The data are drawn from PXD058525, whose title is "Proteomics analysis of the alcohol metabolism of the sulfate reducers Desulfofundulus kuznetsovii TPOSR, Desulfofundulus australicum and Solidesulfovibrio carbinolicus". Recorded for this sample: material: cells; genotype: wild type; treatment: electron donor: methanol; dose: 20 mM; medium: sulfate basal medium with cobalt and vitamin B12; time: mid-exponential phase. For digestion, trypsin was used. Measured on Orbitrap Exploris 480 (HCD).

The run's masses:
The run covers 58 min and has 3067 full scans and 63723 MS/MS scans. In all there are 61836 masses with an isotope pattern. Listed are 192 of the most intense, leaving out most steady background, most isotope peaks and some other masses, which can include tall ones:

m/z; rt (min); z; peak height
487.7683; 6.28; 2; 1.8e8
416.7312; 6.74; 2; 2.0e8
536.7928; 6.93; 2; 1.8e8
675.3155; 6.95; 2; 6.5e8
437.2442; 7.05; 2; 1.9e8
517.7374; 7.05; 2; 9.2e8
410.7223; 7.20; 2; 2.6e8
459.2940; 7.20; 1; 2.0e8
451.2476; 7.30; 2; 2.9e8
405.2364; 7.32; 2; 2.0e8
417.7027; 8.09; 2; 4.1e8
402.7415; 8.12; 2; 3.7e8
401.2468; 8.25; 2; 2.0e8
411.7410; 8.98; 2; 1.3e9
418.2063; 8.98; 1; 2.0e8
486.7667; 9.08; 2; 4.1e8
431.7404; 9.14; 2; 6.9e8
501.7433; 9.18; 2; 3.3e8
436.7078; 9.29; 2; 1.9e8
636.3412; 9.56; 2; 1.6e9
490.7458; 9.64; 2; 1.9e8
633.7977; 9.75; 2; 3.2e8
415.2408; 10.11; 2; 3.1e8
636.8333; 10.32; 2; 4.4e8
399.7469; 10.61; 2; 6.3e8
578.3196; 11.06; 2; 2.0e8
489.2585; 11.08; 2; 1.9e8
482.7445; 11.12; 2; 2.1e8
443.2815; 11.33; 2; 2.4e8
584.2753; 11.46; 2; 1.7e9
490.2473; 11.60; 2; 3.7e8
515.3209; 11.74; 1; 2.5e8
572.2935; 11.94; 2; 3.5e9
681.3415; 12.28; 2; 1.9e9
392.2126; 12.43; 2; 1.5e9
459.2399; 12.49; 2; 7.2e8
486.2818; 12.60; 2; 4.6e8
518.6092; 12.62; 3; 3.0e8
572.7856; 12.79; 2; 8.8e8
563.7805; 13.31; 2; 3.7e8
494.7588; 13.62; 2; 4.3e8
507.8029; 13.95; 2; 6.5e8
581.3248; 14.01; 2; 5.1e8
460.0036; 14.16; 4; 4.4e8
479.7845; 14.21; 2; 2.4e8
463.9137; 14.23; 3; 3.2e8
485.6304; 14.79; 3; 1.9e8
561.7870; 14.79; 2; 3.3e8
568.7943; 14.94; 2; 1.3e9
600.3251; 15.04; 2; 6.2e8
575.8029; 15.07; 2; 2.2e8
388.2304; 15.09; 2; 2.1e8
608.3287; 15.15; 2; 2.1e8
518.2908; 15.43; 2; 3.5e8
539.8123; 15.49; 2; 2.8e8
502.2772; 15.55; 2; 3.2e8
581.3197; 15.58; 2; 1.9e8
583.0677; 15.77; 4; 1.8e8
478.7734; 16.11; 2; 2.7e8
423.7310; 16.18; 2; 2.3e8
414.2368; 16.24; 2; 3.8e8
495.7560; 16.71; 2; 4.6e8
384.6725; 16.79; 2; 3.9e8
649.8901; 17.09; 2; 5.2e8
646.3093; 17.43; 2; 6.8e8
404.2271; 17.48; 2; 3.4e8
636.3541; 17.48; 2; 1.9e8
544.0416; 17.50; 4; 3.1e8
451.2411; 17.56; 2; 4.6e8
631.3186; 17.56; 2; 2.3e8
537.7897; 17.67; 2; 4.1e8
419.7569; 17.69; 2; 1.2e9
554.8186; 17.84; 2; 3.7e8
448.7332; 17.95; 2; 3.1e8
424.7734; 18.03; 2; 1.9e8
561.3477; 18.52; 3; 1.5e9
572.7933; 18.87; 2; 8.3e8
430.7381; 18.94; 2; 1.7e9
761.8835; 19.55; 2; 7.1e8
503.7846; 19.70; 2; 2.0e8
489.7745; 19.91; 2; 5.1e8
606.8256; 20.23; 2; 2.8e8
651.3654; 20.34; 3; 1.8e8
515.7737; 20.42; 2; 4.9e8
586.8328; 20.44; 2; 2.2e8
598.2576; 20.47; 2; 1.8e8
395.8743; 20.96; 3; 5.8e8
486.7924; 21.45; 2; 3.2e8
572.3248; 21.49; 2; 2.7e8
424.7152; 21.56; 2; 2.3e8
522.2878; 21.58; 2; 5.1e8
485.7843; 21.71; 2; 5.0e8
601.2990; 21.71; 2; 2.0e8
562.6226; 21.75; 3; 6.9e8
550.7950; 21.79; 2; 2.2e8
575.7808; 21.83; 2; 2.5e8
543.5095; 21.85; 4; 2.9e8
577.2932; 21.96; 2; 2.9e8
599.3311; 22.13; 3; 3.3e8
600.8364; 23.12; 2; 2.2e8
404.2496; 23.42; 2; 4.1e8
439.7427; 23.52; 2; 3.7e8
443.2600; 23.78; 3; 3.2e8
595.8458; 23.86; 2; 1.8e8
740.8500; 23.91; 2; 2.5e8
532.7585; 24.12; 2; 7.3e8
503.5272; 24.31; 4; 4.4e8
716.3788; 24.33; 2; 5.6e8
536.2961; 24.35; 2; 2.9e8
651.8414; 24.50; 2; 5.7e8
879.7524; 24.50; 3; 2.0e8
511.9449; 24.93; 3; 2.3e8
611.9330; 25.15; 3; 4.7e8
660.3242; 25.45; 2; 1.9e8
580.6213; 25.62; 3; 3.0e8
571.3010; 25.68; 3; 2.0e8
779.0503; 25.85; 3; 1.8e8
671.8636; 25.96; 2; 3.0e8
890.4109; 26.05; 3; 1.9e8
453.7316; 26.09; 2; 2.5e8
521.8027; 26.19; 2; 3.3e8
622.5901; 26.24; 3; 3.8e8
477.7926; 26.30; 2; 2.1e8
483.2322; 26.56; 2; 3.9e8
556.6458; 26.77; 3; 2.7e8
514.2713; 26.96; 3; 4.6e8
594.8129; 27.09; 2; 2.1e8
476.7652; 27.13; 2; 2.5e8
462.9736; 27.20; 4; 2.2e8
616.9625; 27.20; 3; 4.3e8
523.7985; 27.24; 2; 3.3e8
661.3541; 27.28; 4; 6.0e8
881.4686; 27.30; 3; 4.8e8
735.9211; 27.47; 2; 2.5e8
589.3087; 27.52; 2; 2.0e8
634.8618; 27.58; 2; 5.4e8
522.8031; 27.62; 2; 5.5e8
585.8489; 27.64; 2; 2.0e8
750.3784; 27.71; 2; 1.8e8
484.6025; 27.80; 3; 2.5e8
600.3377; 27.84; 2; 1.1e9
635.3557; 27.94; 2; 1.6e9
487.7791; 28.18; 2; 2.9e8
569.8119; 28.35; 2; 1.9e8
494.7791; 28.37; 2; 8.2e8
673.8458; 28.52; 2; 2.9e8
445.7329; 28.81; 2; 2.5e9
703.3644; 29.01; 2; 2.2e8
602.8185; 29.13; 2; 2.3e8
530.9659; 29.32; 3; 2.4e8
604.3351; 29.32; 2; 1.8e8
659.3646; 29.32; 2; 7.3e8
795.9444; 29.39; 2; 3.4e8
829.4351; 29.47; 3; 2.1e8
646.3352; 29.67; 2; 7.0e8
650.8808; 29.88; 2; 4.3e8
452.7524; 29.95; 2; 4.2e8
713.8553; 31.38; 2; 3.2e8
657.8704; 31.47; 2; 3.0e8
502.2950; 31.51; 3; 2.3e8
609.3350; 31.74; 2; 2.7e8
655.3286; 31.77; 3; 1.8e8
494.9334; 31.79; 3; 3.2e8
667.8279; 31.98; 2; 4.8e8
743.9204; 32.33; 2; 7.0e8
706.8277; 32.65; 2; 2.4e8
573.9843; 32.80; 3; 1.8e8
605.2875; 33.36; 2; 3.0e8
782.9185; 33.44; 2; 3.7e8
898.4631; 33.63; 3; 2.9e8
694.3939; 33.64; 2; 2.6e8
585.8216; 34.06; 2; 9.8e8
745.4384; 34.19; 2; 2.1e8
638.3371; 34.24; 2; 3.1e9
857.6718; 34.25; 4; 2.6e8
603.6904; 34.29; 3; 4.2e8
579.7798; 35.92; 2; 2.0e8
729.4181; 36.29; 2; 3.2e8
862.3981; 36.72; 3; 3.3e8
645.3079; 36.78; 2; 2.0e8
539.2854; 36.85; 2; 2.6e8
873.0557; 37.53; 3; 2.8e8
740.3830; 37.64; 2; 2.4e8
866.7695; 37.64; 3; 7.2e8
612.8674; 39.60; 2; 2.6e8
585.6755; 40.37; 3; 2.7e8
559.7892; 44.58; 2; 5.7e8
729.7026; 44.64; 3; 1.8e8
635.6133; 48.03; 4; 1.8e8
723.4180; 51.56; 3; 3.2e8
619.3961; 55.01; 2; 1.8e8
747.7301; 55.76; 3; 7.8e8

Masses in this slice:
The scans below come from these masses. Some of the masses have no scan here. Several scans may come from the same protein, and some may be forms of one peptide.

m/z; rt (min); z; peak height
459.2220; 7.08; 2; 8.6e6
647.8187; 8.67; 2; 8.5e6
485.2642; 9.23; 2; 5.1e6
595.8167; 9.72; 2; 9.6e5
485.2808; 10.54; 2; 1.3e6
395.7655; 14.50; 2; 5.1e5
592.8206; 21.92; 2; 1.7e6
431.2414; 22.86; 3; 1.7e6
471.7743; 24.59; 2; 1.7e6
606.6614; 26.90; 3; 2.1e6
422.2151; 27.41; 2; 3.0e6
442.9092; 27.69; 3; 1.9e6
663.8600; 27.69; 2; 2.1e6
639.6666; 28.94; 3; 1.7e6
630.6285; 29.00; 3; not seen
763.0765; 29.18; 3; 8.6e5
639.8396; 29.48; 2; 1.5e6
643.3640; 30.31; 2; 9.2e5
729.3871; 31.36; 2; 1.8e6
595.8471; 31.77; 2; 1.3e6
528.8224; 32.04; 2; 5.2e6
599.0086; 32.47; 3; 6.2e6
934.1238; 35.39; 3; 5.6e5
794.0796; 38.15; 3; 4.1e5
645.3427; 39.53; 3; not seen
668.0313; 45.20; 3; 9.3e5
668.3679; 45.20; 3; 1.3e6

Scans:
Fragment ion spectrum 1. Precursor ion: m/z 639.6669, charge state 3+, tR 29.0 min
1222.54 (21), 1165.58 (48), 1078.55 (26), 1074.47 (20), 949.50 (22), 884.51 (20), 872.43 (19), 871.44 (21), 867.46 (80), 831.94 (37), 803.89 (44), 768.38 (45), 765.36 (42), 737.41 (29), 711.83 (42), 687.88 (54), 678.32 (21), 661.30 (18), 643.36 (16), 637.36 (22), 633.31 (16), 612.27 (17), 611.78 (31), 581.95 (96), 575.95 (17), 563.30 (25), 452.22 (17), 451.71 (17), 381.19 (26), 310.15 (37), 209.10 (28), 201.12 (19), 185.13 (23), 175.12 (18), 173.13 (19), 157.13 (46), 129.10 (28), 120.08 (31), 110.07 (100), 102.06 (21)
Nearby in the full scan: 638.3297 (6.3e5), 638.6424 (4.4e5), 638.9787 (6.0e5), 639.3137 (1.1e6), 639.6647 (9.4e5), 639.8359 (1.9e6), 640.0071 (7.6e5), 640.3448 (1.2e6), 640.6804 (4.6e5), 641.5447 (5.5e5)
Fragment ions:
a1	102.06
Imm-F	120.08
y1-18	129.10
y11(2+)	637.36
y6	643.36
y12(2+)	687.88
y13(2+)	737.41
y8-17	867.46
y8	884.51
Candidate: EGEQVTFEILQGERGPK (prob. 0.90)
From: Cold shock domain-containing protein (C3Y92_07715, A0A4P6HMD8, Solidesulfovibrio carbinolicus)

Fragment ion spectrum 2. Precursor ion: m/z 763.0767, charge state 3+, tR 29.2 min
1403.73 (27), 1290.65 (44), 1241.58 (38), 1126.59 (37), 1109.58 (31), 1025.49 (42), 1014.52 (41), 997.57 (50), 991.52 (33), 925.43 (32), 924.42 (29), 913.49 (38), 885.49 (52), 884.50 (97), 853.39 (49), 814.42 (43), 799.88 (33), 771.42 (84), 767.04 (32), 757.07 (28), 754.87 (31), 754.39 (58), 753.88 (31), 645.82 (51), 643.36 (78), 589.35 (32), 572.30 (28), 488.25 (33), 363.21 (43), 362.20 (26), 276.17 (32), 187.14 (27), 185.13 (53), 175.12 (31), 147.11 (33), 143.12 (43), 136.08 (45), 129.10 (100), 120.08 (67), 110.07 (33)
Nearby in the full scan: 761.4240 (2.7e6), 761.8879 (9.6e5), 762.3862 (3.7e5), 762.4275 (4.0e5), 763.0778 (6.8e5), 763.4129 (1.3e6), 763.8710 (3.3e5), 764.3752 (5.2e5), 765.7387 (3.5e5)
Fragment ions:
Imm-F	120.08
y1-18	129.10
y1	147.11
a2	187.14
b10-18(2+)	572.30
y6	643.36
b11(2+)	645.82
y7-17	754.39
parent-18(3+)	757.07
y7	771.42
b7	814.42
y8	884.50
a8	885.49
b8	913.49
y9	997.57
b9	1014.52
y10-17	1109.58
b11	1290.65
b12	1403.73
Candidate: TLREGEQVTFEILQGERGPK (prob. 0.90)
From: Cold shock domain-containing protein (C3Y92_07715, A0A4P6HMD8, Solidesulfovibrio carbinolicus)

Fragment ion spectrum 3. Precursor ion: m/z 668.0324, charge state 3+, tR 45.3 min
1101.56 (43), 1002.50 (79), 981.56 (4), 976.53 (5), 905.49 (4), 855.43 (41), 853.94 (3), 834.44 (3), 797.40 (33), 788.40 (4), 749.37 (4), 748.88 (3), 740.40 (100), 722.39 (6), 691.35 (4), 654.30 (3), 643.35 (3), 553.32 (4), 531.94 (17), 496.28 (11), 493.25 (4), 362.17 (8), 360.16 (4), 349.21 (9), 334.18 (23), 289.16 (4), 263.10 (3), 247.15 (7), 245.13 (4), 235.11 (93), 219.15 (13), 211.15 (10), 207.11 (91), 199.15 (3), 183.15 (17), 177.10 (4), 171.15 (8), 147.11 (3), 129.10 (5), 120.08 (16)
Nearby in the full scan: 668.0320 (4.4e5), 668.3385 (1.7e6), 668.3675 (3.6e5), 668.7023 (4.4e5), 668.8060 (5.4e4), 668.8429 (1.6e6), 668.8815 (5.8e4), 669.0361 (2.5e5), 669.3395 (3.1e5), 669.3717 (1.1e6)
Fragment ions:
a2	171.15
b2	199.15
y5	553.32
y13(2+)	691.35
y14(2+)	748.88
y15-18(2+)	788.40
y15(2+)	797.40
y16(2+)	853.94
b18-18(2+)	905.49
y9	981.56
Candidate: VVPLPDGEDVDSLLHALGR (prob. 0.90)
From: DNA primase (dnaG, A0A4P6HQK6, Solidesulfovibrio carbinolicus)

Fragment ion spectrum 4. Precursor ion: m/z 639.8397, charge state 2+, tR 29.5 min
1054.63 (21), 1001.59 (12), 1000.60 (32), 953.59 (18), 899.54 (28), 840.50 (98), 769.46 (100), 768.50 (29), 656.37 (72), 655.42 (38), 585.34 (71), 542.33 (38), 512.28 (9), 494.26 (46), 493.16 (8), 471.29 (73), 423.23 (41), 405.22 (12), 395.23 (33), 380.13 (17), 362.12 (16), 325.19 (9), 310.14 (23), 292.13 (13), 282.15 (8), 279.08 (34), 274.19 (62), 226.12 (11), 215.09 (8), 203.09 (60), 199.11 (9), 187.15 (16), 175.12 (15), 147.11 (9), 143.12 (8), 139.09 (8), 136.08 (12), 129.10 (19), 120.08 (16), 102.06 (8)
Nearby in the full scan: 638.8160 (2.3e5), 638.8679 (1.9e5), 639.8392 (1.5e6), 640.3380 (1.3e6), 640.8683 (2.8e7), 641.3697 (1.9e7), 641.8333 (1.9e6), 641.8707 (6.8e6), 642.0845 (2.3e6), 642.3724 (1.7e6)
Fragment ions:
y1-18	129.10
y1	147.11
b2-64	215.09
b2	279.08
int. PQV	325.19
b3-18	362.12
b3	380.13
y4	471.29
b4-18	493.16
y5	542.33
y6	655.42
y7	768.50
y8	899.54
Candidate: M[Oxidation]MTMLLAPQVK (prob. 0.65); MM[Oxidation]TMLLAPQVK (prob. 0.35)
Same sequence; the site is what is uncertain.
From: Translation initiation factor IF-3 (infC, A0A4P6HPB4, Solidesulfovibrio carbinolicus)

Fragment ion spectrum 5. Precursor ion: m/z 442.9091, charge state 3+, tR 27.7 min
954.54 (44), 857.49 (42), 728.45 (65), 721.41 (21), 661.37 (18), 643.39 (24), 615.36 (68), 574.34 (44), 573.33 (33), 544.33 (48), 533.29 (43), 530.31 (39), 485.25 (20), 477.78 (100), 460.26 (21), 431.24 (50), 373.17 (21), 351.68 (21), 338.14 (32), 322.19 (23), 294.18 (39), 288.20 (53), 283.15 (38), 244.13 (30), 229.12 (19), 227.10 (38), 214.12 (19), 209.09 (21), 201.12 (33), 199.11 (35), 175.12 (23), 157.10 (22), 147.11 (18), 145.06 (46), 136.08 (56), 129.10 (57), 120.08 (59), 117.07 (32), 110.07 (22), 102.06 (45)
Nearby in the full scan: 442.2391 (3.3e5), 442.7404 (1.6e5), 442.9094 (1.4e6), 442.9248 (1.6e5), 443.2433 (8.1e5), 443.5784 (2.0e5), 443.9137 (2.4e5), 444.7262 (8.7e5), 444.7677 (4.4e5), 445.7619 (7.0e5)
Fragment ions:
Imm-E	102.06
Imm-H	110.07
a2	117.07
Imm-F	120.08
y1-18	129.10
b2	145.06
y1	147.11
int. GV	157.10
int. EP-28	199.11
int. VE-28	201.12
int. EP-18	209.09
int. EP	227.10
int. VE	229.12
b3	244.13
y2	294.18
int. ALH	322.19
b4	373.17
y3	431.24
y8(2+)	477.78
y9-18(2+)	533.29
y4	544.33
y5	615.36
int. PELALH	661.37
y6	728.45
y7	857.49
y8	954.54
Candidate: SGVEPELALHFK (prob. 0.99)
From: DNA-binding protein (C3Y92_02770, A0A4P6HY45, Solidesulfovibrio carbinolicus)

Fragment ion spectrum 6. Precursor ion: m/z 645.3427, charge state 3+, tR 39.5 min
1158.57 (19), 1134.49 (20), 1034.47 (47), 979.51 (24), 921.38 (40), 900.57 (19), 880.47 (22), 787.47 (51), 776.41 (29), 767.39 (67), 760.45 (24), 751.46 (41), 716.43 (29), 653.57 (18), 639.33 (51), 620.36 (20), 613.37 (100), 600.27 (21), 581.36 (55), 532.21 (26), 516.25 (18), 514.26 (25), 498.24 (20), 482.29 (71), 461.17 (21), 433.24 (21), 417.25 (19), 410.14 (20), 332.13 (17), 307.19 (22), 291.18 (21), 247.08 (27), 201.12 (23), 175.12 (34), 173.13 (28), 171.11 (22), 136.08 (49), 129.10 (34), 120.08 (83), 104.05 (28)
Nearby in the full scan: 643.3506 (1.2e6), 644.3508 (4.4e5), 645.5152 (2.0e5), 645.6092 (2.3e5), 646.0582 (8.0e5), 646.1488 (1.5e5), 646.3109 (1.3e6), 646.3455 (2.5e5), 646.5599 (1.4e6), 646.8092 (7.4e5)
Fragment ions:
Imm-F	120.08
y1-18	129.10
b3(2+)	136.08
y4	433.24
parent-18(3+)	639.33
y7	716.43
y8	787.47
y9	900.57
b9	921.38
b10	1034.47
Candidate: GRGFDDDSAIIAGLLTQGK (prob. 0.90)
From: DNA primase (dnaG, A0A4P6HQK6, Solidesulfovibrio carbinolicus)
Probable second peptide in the scan: LHAVQAFPDPHAPGLPGLFPVLER, 4+, precursor 645.36. Ions: y1 175.12, y3 417.25, y5 613.37, b6 620.36, b9 979.51

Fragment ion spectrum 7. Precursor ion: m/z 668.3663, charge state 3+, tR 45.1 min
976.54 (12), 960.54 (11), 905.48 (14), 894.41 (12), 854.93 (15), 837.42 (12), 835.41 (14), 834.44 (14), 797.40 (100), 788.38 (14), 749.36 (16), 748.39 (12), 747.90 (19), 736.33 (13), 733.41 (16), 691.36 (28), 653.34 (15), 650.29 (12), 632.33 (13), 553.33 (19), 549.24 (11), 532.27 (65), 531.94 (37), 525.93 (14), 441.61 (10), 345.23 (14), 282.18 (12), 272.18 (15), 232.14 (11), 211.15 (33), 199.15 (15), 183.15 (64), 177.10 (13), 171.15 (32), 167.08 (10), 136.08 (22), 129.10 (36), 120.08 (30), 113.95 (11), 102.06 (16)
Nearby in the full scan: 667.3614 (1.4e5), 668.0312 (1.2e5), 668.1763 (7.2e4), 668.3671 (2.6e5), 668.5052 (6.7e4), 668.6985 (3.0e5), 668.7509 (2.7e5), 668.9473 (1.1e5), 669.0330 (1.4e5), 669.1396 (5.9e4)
Fragment ions:
Imm-E	102.06
a2	171.15
b2	199.15
y2	232.14
y3	345.23
y5	553.33
y13(2+)	691.36
y15-18(2+)	788.38
y15(2+)	797.40
b18-18(2+)	905.48
Candidate: VVPLPDGEDVDSLLHALGR with an M+1 precursor (prob. 0.85)
From: DNA primase (dnaG, A0A4P6HQK6, Solidesulfovibrio carbinolicus)

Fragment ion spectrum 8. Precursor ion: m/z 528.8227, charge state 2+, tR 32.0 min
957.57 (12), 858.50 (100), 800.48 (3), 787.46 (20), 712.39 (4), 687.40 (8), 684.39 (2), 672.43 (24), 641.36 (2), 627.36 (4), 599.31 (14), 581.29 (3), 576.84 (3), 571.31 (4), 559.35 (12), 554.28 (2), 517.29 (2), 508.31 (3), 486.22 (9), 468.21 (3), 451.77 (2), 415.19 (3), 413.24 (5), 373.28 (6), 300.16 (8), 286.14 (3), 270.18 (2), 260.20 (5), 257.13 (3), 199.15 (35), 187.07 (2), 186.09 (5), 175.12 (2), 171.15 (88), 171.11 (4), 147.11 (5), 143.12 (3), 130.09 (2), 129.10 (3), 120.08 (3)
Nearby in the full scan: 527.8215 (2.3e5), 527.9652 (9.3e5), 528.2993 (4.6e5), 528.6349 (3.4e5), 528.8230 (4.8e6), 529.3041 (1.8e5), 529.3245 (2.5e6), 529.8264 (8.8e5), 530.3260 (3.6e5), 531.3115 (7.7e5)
Fragment ions:
y1-18	129.10
y1-17	130.09
int. VA-28	143.12
y1	147.11
int. VA	171.11
a2	171.15
int. AD	187.07
b2	199.15
y2	260.20
b3	270.18
int. VAD	286.14
int. ADL	300.16
y3	373.28
int. LGEL	413.24
int. DLGE	415.19
y5	559.35
y6	672.43
y7	787.46
y8	858.50
y9	957.57
Candidate: VVADLGELIK (prob. 0.99)
From: Translation initiation factor IF-3 (infC, A0A4P6HPB4, Solidesulfovibrio carbinolicus)

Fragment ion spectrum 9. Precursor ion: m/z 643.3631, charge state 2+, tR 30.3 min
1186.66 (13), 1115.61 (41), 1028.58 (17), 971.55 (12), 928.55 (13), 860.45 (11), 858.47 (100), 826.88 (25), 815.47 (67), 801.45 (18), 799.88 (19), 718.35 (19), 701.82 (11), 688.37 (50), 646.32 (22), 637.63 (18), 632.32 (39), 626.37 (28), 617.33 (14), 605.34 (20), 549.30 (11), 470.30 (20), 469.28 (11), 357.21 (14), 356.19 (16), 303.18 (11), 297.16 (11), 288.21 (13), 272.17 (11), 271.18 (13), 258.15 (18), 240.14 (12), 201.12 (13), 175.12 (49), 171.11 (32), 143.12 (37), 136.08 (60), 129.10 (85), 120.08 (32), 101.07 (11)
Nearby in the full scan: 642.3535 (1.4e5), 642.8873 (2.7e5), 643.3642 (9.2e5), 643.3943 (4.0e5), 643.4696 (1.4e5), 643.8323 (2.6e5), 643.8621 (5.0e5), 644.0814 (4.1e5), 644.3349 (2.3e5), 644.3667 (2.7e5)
Fragment ions:
a2	143.12
b2	171.11
y1	175.12
b3-18	240.14
b3	258.15
y2-17	271.18
y2	288.21
b4-18	297.16
y11-18(2+)	549.30
y5	617.33
y6	688.37
y7	801.45
y8	858.47
y9	971.55
y10	1028.58
y11	1115.61
y12	1186.66
Candidate: VASGLGLAEAELR (prob. 0.99)
From: DNA primase (dnaG, A0A4P6HQK6, Solidesulfovibrio carbinolicus)

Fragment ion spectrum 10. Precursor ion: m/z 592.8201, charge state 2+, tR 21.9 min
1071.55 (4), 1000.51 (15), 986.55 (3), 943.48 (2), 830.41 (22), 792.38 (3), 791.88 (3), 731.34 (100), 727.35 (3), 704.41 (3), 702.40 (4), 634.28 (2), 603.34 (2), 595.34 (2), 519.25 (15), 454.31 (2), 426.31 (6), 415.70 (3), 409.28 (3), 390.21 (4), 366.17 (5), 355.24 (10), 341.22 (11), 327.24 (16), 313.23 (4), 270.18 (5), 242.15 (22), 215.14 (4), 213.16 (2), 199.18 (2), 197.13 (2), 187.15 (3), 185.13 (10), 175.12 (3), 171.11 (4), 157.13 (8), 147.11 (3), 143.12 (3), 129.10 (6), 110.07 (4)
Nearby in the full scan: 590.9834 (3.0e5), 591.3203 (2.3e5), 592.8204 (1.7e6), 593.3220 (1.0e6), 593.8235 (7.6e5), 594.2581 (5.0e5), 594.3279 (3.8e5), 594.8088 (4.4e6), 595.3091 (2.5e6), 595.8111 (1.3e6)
Fragment ions:
int. GL-28	143.12
a2	157.13
int. GL	171.11
y1	175.12
b2	185.13
int. VP	197.13
int. LV	213.16
b3	242.15
int. GLV	270.18
a4	327.24
int. AGLV	341.22
b4	355.24
y7(2+)	366.17
y4	390.21
y8(2+)	415.70
a5	426.31
b5	454.31
y5	519.25
y6	634.28
y7	731.34
y8	830.41
y9	943.48
y10	1000.51
y11	1071.55
Candidate: LAGLVPDESGAR (prob. 0.99)
From: DNA primase (dnaG, A0A4P6HQK6, Solidesulfovibrio carbinolicus)

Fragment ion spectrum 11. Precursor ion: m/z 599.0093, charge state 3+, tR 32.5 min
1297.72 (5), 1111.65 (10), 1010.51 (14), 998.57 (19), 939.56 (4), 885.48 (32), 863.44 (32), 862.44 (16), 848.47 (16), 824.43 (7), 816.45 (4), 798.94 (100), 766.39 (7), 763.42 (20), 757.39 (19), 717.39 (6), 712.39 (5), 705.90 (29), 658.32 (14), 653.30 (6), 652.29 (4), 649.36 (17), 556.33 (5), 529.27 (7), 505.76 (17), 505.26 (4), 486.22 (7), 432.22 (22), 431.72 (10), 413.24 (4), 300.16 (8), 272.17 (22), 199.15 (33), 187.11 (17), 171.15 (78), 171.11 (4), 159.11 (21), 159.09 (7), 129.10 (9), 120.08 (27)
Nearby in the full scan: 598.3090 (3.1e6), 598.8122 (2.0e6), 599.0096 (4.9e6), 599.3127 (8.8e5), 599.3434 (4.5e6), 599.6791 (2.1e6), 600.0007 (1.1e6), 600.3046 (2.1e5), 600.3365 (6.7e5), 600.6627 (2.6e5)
Compared with scan 8, the neutral mass is about 738.38 Da heavier. Recurring here: that scan's b2. Moved by the same mass: scan 8's y1 to 885.48 (y7 here), y2 to 998.57 (y8 here), y3 to 1111.65 (y9 here), y5 to 1297.72 (y11 here).
Fragment ions:
int. VA	171.11
a2	171.15
b2	199.15
y2	272.17
int. ADL	300.16
int. LGEL	413.24
int. VEQE	486.22
y4	529.27
y9(2+)	556.33
y11(2+)	649.36
y5	658.32
y12(2+)	705.90
y6	757.39
y13(2+)	763.42
y14(2+)	798.94
y15(2+)	848.47
y7	885.48
y8	998.57
y9	1111.65
y11	1297.72
Candidate: VVADLGELIKVEQEPR (prob. 0.99)
From: Translation initiation factor IF-3 (infC, A0A4P6HPB4, Solidesulfovibrio carbinolicus)

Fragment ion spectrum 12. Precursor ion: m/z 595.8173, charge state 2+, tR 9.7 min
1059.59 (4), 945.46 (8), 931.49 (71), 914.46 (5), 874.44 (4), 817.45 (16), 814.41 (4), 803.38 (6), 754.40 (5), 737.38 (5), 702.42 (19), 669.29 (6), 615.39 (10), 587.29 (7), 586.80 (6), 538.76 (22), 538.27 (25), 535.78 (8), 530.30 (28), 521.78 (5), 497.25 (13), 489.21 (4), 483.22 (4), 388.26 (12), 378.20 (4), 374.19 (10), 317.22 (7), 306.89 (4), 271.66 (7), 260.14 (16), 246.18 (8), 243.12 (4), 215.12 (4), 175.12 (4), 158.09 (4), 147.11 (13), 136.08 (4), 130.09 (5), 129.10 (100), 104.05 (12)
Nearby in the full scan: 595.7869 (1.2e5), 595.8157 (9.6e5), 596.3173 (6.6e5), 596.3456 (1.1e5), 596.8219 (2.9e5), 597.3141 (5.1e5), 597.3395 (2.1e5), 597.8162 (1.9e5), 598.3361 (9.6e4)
Fragment ions:
Imm-M	104.05
y1-18	129.10
y1-17	130.09
y1	147.11
b2-17	243.12
y2	246.18
b2	260.14
y3	317.22
b3	374.19
y4	388.26
y11-17(2+)	521.78
y11(2+)	530.30
y7	615.39
y8	702.42
b8	803.38
y9	817.45
y10-17	914.46
y10	931.49
b10	945.46
y11	1059.59
Candidate: MKNDSGAVAAVK (prob. 0.99)
From: DNA primase (dnaG, A0A4P6HQK6, Solidesulfovibrio carbinolicus)

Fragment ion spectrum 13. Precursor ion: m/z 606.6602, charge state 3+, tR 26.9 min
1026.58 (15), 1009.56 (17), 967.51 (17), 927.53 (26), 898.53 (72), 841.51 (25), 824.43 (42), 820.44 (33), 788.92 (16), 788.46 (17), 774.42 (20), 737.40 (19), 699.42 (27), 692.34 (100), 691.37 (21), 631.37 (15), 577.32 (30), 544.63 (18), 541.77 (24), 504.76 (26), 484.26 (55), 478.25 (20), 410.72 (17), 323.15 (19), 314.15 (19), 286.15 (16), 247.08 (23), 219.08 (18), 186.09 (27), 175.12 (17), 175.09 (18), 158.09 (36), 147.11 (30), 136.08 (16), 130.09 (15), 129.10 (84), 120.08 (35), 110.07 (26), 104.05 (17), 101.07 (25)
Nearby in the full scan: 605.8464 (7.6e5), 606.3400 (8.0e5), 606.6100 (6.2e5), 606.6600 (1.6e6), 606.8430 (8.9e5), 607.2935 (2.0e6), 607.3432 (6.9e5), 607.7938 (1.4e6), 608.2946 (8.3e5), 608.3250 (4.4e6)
Fragment ions:
Imm-Q	101.07
Imm-M	104.05
Imm-H	110.07
Imm-F	120.08
y1-18	129.10
y1-17	130.09
Imm-Y	136.08
y1	147.11
a2	158.09
b2	186.09
b3	323.15
y14(3+)	544.63
y12(2+)	691.37
Candidate: GQHLYGLFEARPVMAK with an M+1 precursor (prob. 0.50)
From: DNA primase (dnaG, A0A4P6HQK6, Solidesulfovibrio carbinolicus), if the peptide is right

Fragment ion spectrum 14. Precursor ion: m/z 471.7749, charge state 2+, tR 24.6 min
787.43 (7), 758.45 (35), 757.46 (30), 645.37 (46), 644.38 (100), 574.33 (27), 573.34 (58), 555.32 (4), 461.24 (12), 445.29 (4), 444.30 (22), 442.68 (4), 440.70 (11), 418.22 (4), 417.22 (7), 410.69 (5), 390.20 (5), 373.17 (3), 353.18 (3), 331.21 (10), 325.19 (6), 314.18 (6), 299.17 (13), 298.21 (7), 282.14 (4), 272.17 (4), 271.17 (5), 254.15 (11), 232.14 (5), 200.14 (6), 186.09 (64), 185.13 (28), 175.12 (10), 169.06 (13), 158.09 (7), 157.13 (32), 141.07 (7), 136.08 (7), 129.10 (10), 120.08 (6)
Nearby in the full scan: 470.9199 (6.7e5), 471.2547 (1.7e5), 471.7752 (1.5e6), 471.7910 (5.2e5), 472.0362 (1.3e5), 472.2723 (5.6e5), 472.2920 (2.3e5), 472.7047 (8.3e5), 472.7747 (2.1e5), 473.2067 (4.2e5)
Fragment ions:
a2	158.09
b2-17	169.06
y1	175.12
b2	186.09
y2	232.14
a3	271.17
b3-17	282.14
b3	299.17
y6-17(2+)	314.18
y3	331.21
b4-17	353.18
y4	444.30
y5	573.34
y6	644.38
y7	757.46
Candidate: ANIAEIVGR (prob. 0.99)
From: DNA primase (dnaG, A0A4P6HQK6, Solidesulfovibrio carbinolicus)
Probable second peptide in the scan: ALLALAQDK, 2+, precursor 471.79. Ions: b2 185.13, b3 298.21, y3 390.20, y4 461.24, y7 758.45

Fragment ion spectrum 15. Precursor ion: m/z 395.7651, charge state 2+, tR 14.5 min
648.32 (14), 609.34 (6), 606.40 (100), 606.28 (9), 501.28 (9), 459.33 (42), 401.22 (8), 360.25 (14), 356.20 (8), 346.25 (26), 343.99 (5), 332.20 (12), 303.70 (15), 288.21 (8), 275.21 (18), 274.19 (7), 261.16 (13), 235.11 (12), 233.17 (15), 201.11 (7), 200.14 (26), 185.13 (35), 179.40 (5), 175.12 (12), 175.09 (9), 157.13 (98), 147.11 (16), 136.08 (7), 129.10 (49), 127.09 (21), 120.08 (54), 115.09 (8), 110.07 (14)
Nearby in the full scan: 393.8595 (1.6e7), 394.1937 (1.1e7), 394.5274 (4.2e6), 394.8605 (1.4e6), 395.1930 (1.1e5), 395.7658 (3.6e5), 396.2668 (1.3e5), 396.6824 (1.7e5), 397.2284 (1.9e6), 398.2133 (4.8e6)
Fragment ions:
Imm-F	120.08
y1-18	129.10
y1	147.11
a2	157.13
b2	185.13
int. AK	200.14
int. LF-28	233.17
int. LF	261.16
y2	275.21
y5(2+)	303.70
b3	332.20
y3	346.25
y6(2+)	360.25
y4	459.33
y5	606.40
Candidate: ALFIAKK (prob. 0.99)
From: Cell filamentation protein Fic (C3Y92_00625, A0A4P6HF91, Solidesulfovibrio carbinolicus)

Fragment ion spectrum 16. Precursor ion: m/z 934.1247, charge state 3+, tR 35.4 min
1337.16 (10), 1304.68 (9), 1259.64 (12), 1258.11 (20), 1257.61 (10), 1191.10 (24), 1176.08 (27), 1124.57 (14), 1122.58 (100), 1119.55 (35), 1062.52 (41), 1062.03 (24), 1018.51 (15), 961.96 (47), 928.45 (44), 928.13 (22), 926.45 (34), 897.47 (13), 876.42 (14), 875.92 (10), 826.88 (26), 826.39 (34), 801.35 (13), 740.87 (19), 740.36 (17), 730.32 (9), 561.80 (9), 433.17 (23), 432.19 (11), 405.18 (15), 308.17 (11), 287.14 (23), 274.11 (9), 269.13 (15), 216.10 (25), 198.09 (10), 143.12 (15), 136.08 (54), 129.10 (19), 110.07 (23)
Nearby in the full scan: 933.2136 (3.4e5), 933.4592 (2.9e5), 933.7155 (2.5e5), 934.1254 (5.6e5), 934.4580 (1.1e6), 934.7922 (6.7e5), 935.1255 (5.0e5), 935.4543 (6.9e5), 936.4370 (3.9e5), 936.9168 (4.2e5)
Fragment ions:
Imm-H	110.07
Imm-Y	136.08
b2-18	198.09
b2	216.10
b3-18	269.13
b3	287.14
b4-18	432.19
b4-17	433.17
y12(2+)	561.80
y15(2+)	740.36
y15(2+)+i	740.87
y17(2+)	826.39
y18(2+)	875.92
y18(2+)+i	876.42
y9	897.47
y19(2+)	926.45
parent-18(3+)	928.13
parent-17(3+)	928.45
y20(2+)	961.96
y21(2+)	1018.51
y22(2+)	1062.03
y23(2+)	1119.55
y12	1122.58
y24(2+)	1176.08
y25(2+)	1257.61
y25(2+)+i	1258.11
y13	1259.64
Candidate: QSAYLDSLATVGDGYHPGAAGYAAFAAR (prob. 0.99)
From: Lysophospholipase (C3Y92_16625, A0A4P6I487, Solidesulfovibrio carbinolicus)

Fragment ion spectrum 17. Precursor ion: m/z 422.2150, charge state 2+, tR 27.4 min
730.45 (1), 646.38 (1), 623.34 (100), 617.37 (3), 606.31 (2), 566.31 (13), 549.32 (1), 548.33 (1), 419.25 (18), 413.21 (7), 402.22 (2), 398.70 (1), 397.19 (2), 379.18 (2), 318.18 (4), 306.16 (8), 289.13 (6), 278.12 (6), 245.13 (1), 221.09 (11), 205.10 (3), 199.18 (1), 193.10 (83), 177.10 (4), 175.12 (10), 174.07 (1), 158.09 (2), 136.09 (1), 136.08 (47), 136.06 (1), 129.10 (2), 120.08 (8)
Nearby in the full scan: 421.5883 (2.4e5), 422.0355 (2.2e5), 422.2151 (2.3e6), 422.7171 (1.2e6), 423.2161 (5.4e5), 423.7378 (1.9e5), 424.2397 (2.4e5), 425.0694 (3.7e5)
Fragment ions:
Imm-F	120.08
Imm-Y	136.08
y1-17	158.09
y1	175.12
int. GF-28	177.10
a2	193.10
int. GF	205.10
b2	221.09
int. IM	245.13
b3	278.12
y2-17	289.13
y2	306.16
int. GFI	318.18
y3-17	402.22
parent-18(2+)	413.21
y3	419.25
y4	566.31
y5-17	606.31
y5	623.34
Candidate: GYGFIMR (prob. 0.99)
From: Cold shock domain-containing protein (C3Y92_07715, A0A4P6HMD8, Solidesulfovibrio carbinolicus)

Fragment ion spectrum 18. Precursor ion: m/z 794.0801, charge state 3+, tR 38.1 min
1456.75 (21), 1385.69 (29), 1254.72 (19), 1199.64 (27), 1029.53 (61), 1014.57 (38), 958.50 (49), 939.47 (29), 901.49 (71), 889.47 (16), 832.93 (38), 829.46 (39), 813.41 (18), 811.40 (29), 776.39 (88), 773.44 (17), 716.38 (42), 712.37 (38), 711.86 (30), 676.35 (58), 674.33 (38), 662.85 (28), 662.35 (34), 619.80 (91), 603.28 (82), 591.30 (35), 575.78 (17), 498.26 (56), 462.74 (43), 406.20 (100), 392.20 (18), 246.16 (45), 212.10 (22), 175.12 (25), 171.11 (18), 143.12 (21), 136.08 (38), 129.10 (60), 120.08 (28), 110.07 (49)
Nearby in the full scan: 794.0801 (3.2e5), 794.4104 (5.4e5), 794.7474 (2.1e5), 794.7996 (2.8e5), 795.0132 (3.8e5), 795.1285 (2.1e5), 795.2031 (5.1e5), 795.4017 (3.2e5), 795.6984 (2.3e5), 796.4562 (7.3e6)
Fragment ions:
Imm-H	110.07
Imm-Y	136.08
int. GL-28	143.12
int. GL	171.11
y1	175.12
y2	246.16
b7(2+)	406.20
b8(2+)	462.74
b9(2+)	498.26
b11(2+)	591.30
b5	603.28
b12(2+)	619.80
b6	674.33
b13(2+)	676.35
b14(2+)	711.86
b14(2+)+i	712.37
y7	716.38
b15(2+)	776.39
b7	811.40
y8	829.46
b16(2+)	832.93
b17(2+)	889.47
y9	958.50
y10	1029.53
y12	1199.64
y14	1385.69
y15	1456.75
Candidate: RPDYAAHLAGEGLAELLGNADAR (prob. 0.99)
From: DNA primase (dnaG, A0A4P6HQK6, Solidesulfovibrio carbinolicus)

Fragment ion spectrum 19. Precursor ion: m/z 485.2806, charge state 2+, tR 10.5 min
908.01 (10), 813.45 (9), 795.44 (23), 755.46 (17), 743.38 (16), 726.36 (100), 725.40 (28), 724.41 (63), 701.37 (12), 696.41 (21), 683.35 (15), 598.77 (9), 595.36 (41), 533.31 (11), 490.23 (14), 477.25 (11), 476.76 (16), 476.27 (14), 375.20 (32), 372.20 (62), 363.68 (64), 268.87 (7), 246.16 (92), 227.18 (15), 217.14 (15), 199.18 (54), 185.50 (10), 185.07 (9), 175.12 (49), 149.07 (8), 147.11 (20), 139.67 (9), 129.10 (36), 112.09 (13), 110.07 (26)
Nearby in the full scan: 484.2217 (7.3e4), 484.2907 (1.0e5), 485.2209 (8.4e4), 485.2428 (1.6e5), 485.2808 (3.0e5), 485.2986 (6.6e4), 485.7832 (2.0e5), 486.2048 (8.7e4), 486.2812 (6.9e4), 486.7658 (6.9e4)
Fragment ions:
Imm-R-17	112.09
y1	175.12
a2	199.18
b2	227.18
y2	246.16
y6-17(2+)	363.68
y6(2+)	372.20
y3	375.20
parent-18(2+)	476.27
parent-17(2+)	476.76
y4	490.23
b5	595.36
a6	696.41
b6	724.41
y6-17	726.36
y6	743.38
b7	795.44
Candidate: LLPRDEAR (prob. 0.98)
From: Lysophospholipase (C3Y92_16625, A0A4P6I487, Solidesulfovibrio carbinolicus)

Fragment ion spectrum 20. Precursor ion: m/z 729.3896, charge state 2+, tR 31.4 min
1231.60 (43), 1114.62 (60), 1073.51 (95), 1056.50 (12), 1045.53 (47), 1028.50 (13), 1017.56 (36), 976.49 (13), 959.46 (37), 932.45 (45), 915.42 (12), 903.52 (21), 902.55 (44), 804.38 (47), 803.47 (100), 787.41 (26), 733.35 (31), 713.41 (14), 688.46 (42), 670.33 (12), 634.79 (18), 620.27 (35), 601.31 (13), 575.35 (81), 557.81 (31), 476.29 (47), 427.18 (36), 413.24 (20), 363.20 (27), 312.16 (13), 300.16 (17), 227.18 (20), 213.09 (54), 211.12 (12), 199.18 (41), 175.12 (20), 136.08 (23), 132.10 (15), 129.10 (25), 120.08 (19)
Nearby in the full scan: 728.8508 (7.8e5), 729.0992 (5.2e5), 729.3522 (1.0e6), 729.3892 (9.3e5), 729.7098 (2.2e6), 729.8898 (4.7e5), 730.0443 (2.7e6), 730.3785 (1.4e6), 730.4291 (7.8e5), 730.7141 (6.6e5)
Fragment ions:
a2	199.18
b2	227.18
int. LGE	300.16
b4	413.24
y6	620.27
y7	733.35
y8	804.38
y9-17	915.42
y9	932.45
y10-17	1028.50
y10	1045.53
y12	1231.60
Candidate: LLGELQALSGRGDE (prob. 0.90)
From: DNA primase (dnaG, A0A4P6HQK6, Solidesulfovibrio carbinolicus)
Probable second peptide in the scan: ARPEFSVDGNPDVDIVISTR, 3+, precursor 729.71. Ions: y1 175.12, y3 363.20, y4 476.29, y5 575.35, b5 601.31, b7 787.41, y7 803.47, b9 959.46, y9 1017.56, b10 1073.51, y10 1114.62

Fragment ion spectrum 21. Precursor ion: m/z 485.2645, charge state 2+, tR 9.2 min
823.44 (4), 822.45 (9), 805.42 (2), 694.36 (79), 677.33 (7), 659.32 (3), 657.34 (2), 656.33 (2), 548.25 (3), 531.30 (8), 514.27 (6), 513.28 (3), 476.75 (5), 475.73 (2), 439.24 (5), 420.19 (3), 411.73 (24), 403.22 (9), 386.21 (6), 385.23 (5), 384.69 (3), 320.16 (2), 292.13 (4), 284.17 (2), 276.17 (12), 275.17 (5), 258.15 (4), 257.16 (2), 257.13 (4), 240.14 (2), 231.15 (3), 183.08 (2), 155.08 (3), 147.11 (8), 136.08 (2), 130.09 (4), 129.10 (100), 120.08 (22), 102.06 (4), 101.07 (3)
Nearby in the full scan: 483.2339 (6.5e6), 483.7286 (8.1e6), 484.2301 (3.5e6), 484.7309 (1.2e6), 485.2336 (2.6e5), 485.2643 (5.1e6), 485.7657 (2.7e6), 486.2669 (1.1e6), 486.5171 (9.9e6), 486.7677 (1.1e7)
Fragment ions:
Imm-Q	101.07
Imm-F	120.08
y1-18	129.10
y1-17	130.09
Imm-Y	136.08
y1	147.11
int. QQ	257.13
y2-18	257.16
y2-17	258.15
y2	275.17
b2	276.17
int. YQ	292.13
y3-17	386.21
y6(2+)	411.73
b3	439.24
parent-17(2+)	476.75
y4-18	513.28
y4-17	514.27
y4	531.30
int. YQQQ	548.25
y5	694.36
y6-17	805.42
y6	822.45
Candidate: FKYQQQK (prob. 0.99)
From: Translation initiation factor IF-3 (infC, A0A4P6HPB4, Solidesulfovibrio carbinolicus)

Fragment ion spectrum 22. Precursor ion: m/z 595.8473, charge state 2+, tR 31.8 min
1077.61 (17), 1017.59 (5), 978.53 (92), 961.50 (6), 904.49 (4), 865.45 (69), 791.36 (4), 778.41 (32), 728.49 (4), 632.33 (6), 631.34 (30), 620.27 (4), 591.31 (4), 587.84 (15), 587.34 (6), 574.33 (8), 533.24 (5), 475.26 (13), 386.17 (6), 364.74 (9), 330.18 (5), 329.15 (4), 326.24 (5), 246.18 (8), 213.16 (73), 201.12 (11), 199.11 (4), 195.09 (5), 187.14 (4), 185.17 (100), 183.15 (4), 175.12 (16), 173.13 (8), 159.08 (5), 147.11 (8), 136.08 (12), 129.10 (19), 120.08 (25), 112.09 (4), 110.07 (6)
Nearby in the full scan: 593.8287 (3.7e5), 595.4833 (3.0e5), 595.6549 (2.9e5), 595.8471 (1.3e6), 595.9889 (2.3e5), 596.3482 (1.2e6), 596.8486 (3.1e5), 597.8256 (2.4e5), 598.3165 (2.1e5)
Fragment ions:
Imm-F	120.08
y1-18	129.10
y1	147.11
int. LS-28	173.13
a2	185.17
int. LS	201.12
b2	213.16
y2	246.18
b3	326.24
int. VND	329.15
int. GVND	386.17
y4	475.26
y5	574.33
parent-17(2+)	587.34
y6	631.34
y7	778.41
y8	865.45
y9-17	961.50
y9	978.53
y10	1077.61
Candidate: IVLSFGVNDVK (prob. 0.99)
From: Lysophospholipase (C3Y92_16625, A0A4P6I487, Solidesulfovibrio carbinolicus)

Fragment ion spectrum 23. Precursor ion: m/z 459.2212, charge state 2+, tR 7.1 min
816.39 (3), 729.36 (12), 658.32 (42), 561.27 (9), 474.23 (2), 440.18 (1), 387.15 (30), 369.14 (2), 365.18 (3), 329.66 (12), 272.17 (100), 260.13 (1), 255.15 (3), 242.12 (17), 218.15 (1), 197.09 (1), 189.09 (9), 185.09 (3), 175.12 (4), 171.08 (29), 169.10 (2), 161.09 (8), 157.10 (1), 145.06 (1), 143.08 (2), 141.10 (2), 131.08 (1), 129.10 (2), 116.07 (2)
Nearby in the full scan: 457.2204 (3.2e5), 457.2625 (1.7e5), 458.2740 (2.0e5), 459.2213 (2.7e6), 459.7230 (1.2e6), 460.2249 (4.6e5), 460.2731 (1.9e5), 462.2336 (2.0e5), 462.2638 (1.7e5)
Fragment ions:
int. AP-28	141.10
int. PS-28	157.10
a2	161.09
int. AP	169.10
b2-18	171.08
y1	175.12
int. PS	185.09
b2	189.09
b3-18	242.12
y2-17	255.15
b3	260.13
y2	272.17
y6(2+)	329.66
y7(2+)	365.18
int. PSSD	387.15
y4	474.23
y5	561.27
y6	658.32
y7	729.36
y8	816.39
Candidate: TSAPSSDPR (prob. 0.99)
From: Translation initiation factor IF-3 (infC, A0A4P6HPB4, Solidesulfovibrio carbinolicus)

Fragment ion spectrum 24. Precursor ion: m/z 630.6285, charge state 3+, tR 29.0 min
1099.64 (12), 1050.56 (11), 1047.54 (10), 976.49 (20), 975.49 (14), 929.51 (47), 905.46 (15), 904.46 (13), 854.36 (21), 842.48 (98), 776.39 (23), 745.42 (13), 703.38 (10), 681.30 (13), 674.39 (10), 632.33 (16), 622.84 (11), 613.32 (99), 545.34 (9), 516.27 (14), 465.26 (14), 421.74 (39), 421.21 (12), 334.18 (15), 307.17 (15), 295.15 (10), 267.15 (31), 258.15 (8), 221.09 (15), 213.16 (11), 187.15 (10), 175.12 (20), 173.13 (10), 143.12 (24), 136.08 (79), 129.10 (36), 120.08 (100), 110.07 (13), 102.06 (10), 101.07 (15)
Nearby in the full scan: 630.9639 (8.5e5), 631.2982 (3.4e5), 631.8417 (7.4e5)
Fragment ions:
Imm-Q	101.07
Imm-E	102.06
Imm-H	110.07
Imm-F	120.08
Imm-Y	136.08
y1	175.12
a2	267.15
b2	295.15
y5(2+)	307.17
y4	516.27
y5	613.32
b5	681.30
y6	776.39
y7	904.46
y7+i	905.46
y8	975.49
Candidate: FFEEQYAAQYPGFHR (prob. 0.99)
From: Cell filamentation protein Fic (C3Y92_00625, A0A4P6HF91, Solidesulfovibrio carbinolicus)

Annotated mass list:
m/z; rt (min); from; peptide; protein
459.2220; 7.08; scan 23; TSAPSSDPR; infC
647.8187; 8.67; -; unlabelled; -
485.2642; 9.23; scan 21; FKYQQQK; infC
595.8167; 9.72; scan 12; MKNDSGAVAAVK; dnaG
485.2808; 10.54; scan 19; LLPRDEAR; Lysophospholipase (A0A4P6I487)
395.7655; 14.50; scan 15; ALFIAKK; Cell filamentation protein Fic (A0A4P6HF91)
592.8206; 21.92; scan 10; LAGLVPDESGAR; dnaG
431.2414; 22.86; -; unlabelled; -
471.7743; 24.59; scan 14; ANIAEIVGR; dnaG
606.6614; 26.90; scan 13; GQHLYGLFEARPVMAK with an M+1 precursor (only a guess); dnaG, if the peptide is right
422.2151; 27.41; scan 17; GYGFIMR; Cold shock domain-containing protein (A0A4P6HMD8)
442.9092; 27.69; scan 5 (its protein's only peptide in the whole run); SGVEPELALHFK; DNA-binding protein (A0A4P6HY45) (rests on one peptide)
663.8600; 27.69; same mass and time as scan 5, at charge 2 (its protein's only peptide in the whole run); SGVEPELALHFK; DNA-binding protein (A0A4P6HY45) (rests on one peptide)
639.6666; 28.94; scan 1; EGEQVTFEILQGERGPK; Cold shock domain-containing protein (A0A4P6HMD8)
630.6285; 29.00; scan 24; FFEEQYAAQYPGFHR; Cell filamentation protein Fic (A0A4P6HF91)
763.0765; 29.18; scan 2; TLREGEQVTFEILQGERGPK; Cold shock domain-containing protein (A0A4P6HMD8)
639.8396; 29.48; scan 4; M[Oxidation]MTMLLAPQVK (site uncertain); infC
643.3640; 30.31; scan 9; VASGLGLAEAELR; dnaG
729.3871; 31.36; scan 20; LLGELQALSGRGDE; dnaG
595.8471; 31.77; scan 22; IVLSFGVNDVK; Lysophospholipase (A0A4P6I487)
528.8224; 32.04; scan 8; VVADLGELIK; infC
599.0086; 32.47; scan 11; VVADLGELIKVEQEPR; infC
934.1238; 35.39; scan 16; QSAYLDSLATVGDGYHPGAAGYAAFAAR; Lysophospholipase (A0A4P6I487)
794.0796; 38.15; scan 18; RPDYAAHLAGEGLAELLGNADAR; dnaG
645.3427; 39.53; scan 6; GRGFDDDSAIIAGLLTQGK; dnaG
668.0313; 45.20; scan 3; VVPLPDGEDVDSLLHALGR; dnaG
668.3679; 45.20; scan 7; VVPLPDGEDVDSLLHALGR with an M+1 precursor; dnaG

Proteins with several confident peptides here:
- Scans 1, 2 and 17: 3 peptides of Cold shock domain-containing protein (C3Y92_07715, A0A4P6HMD8, Solidesulfovibrio carbinolicus). These scans cover residues 15-21 and 41-60 of its 68 residues.
- Scans 3, 6, 7, 9, 10, 12, 14, 18 and 20: 8 peptides of DNA primase (dnaG, A0A4P6HQK6, Solidesulfovibrio carbinolicus). These scans cover residues 1-12, 15-23, 172-190, 332-350, 404-416, 459-481, 487-498 and 563-576 of its 576 residues. Scan 13 may belong here too.
- Scans 4, 8, 11, 21 and 23: 5 peptides of Translation initiation factor IF-3 (infC, A0A4P6HPB4, Solidesulfovibrio carbinolicus). These scans cover residues 7-15, 74-80, 149-164 and 169-179 of its 185 residues.
- Scans 15 and 24: 2 peptides of Cell filamentation protein Fic (C3Y92_00625, A0A4P6HF91, Solidesulfovibrio carbinolicus). These scans cover residues 11-17 and 210-224 of its 224 residues.
- Scans 16, 19 and 22: 3 peptides of Lysophospholipase (C3Y92_16625, A0A4P6I487, Solidesulfovibrio carbinolicus). These scans cover residues 64-82 and 157-184 of its 196 residues.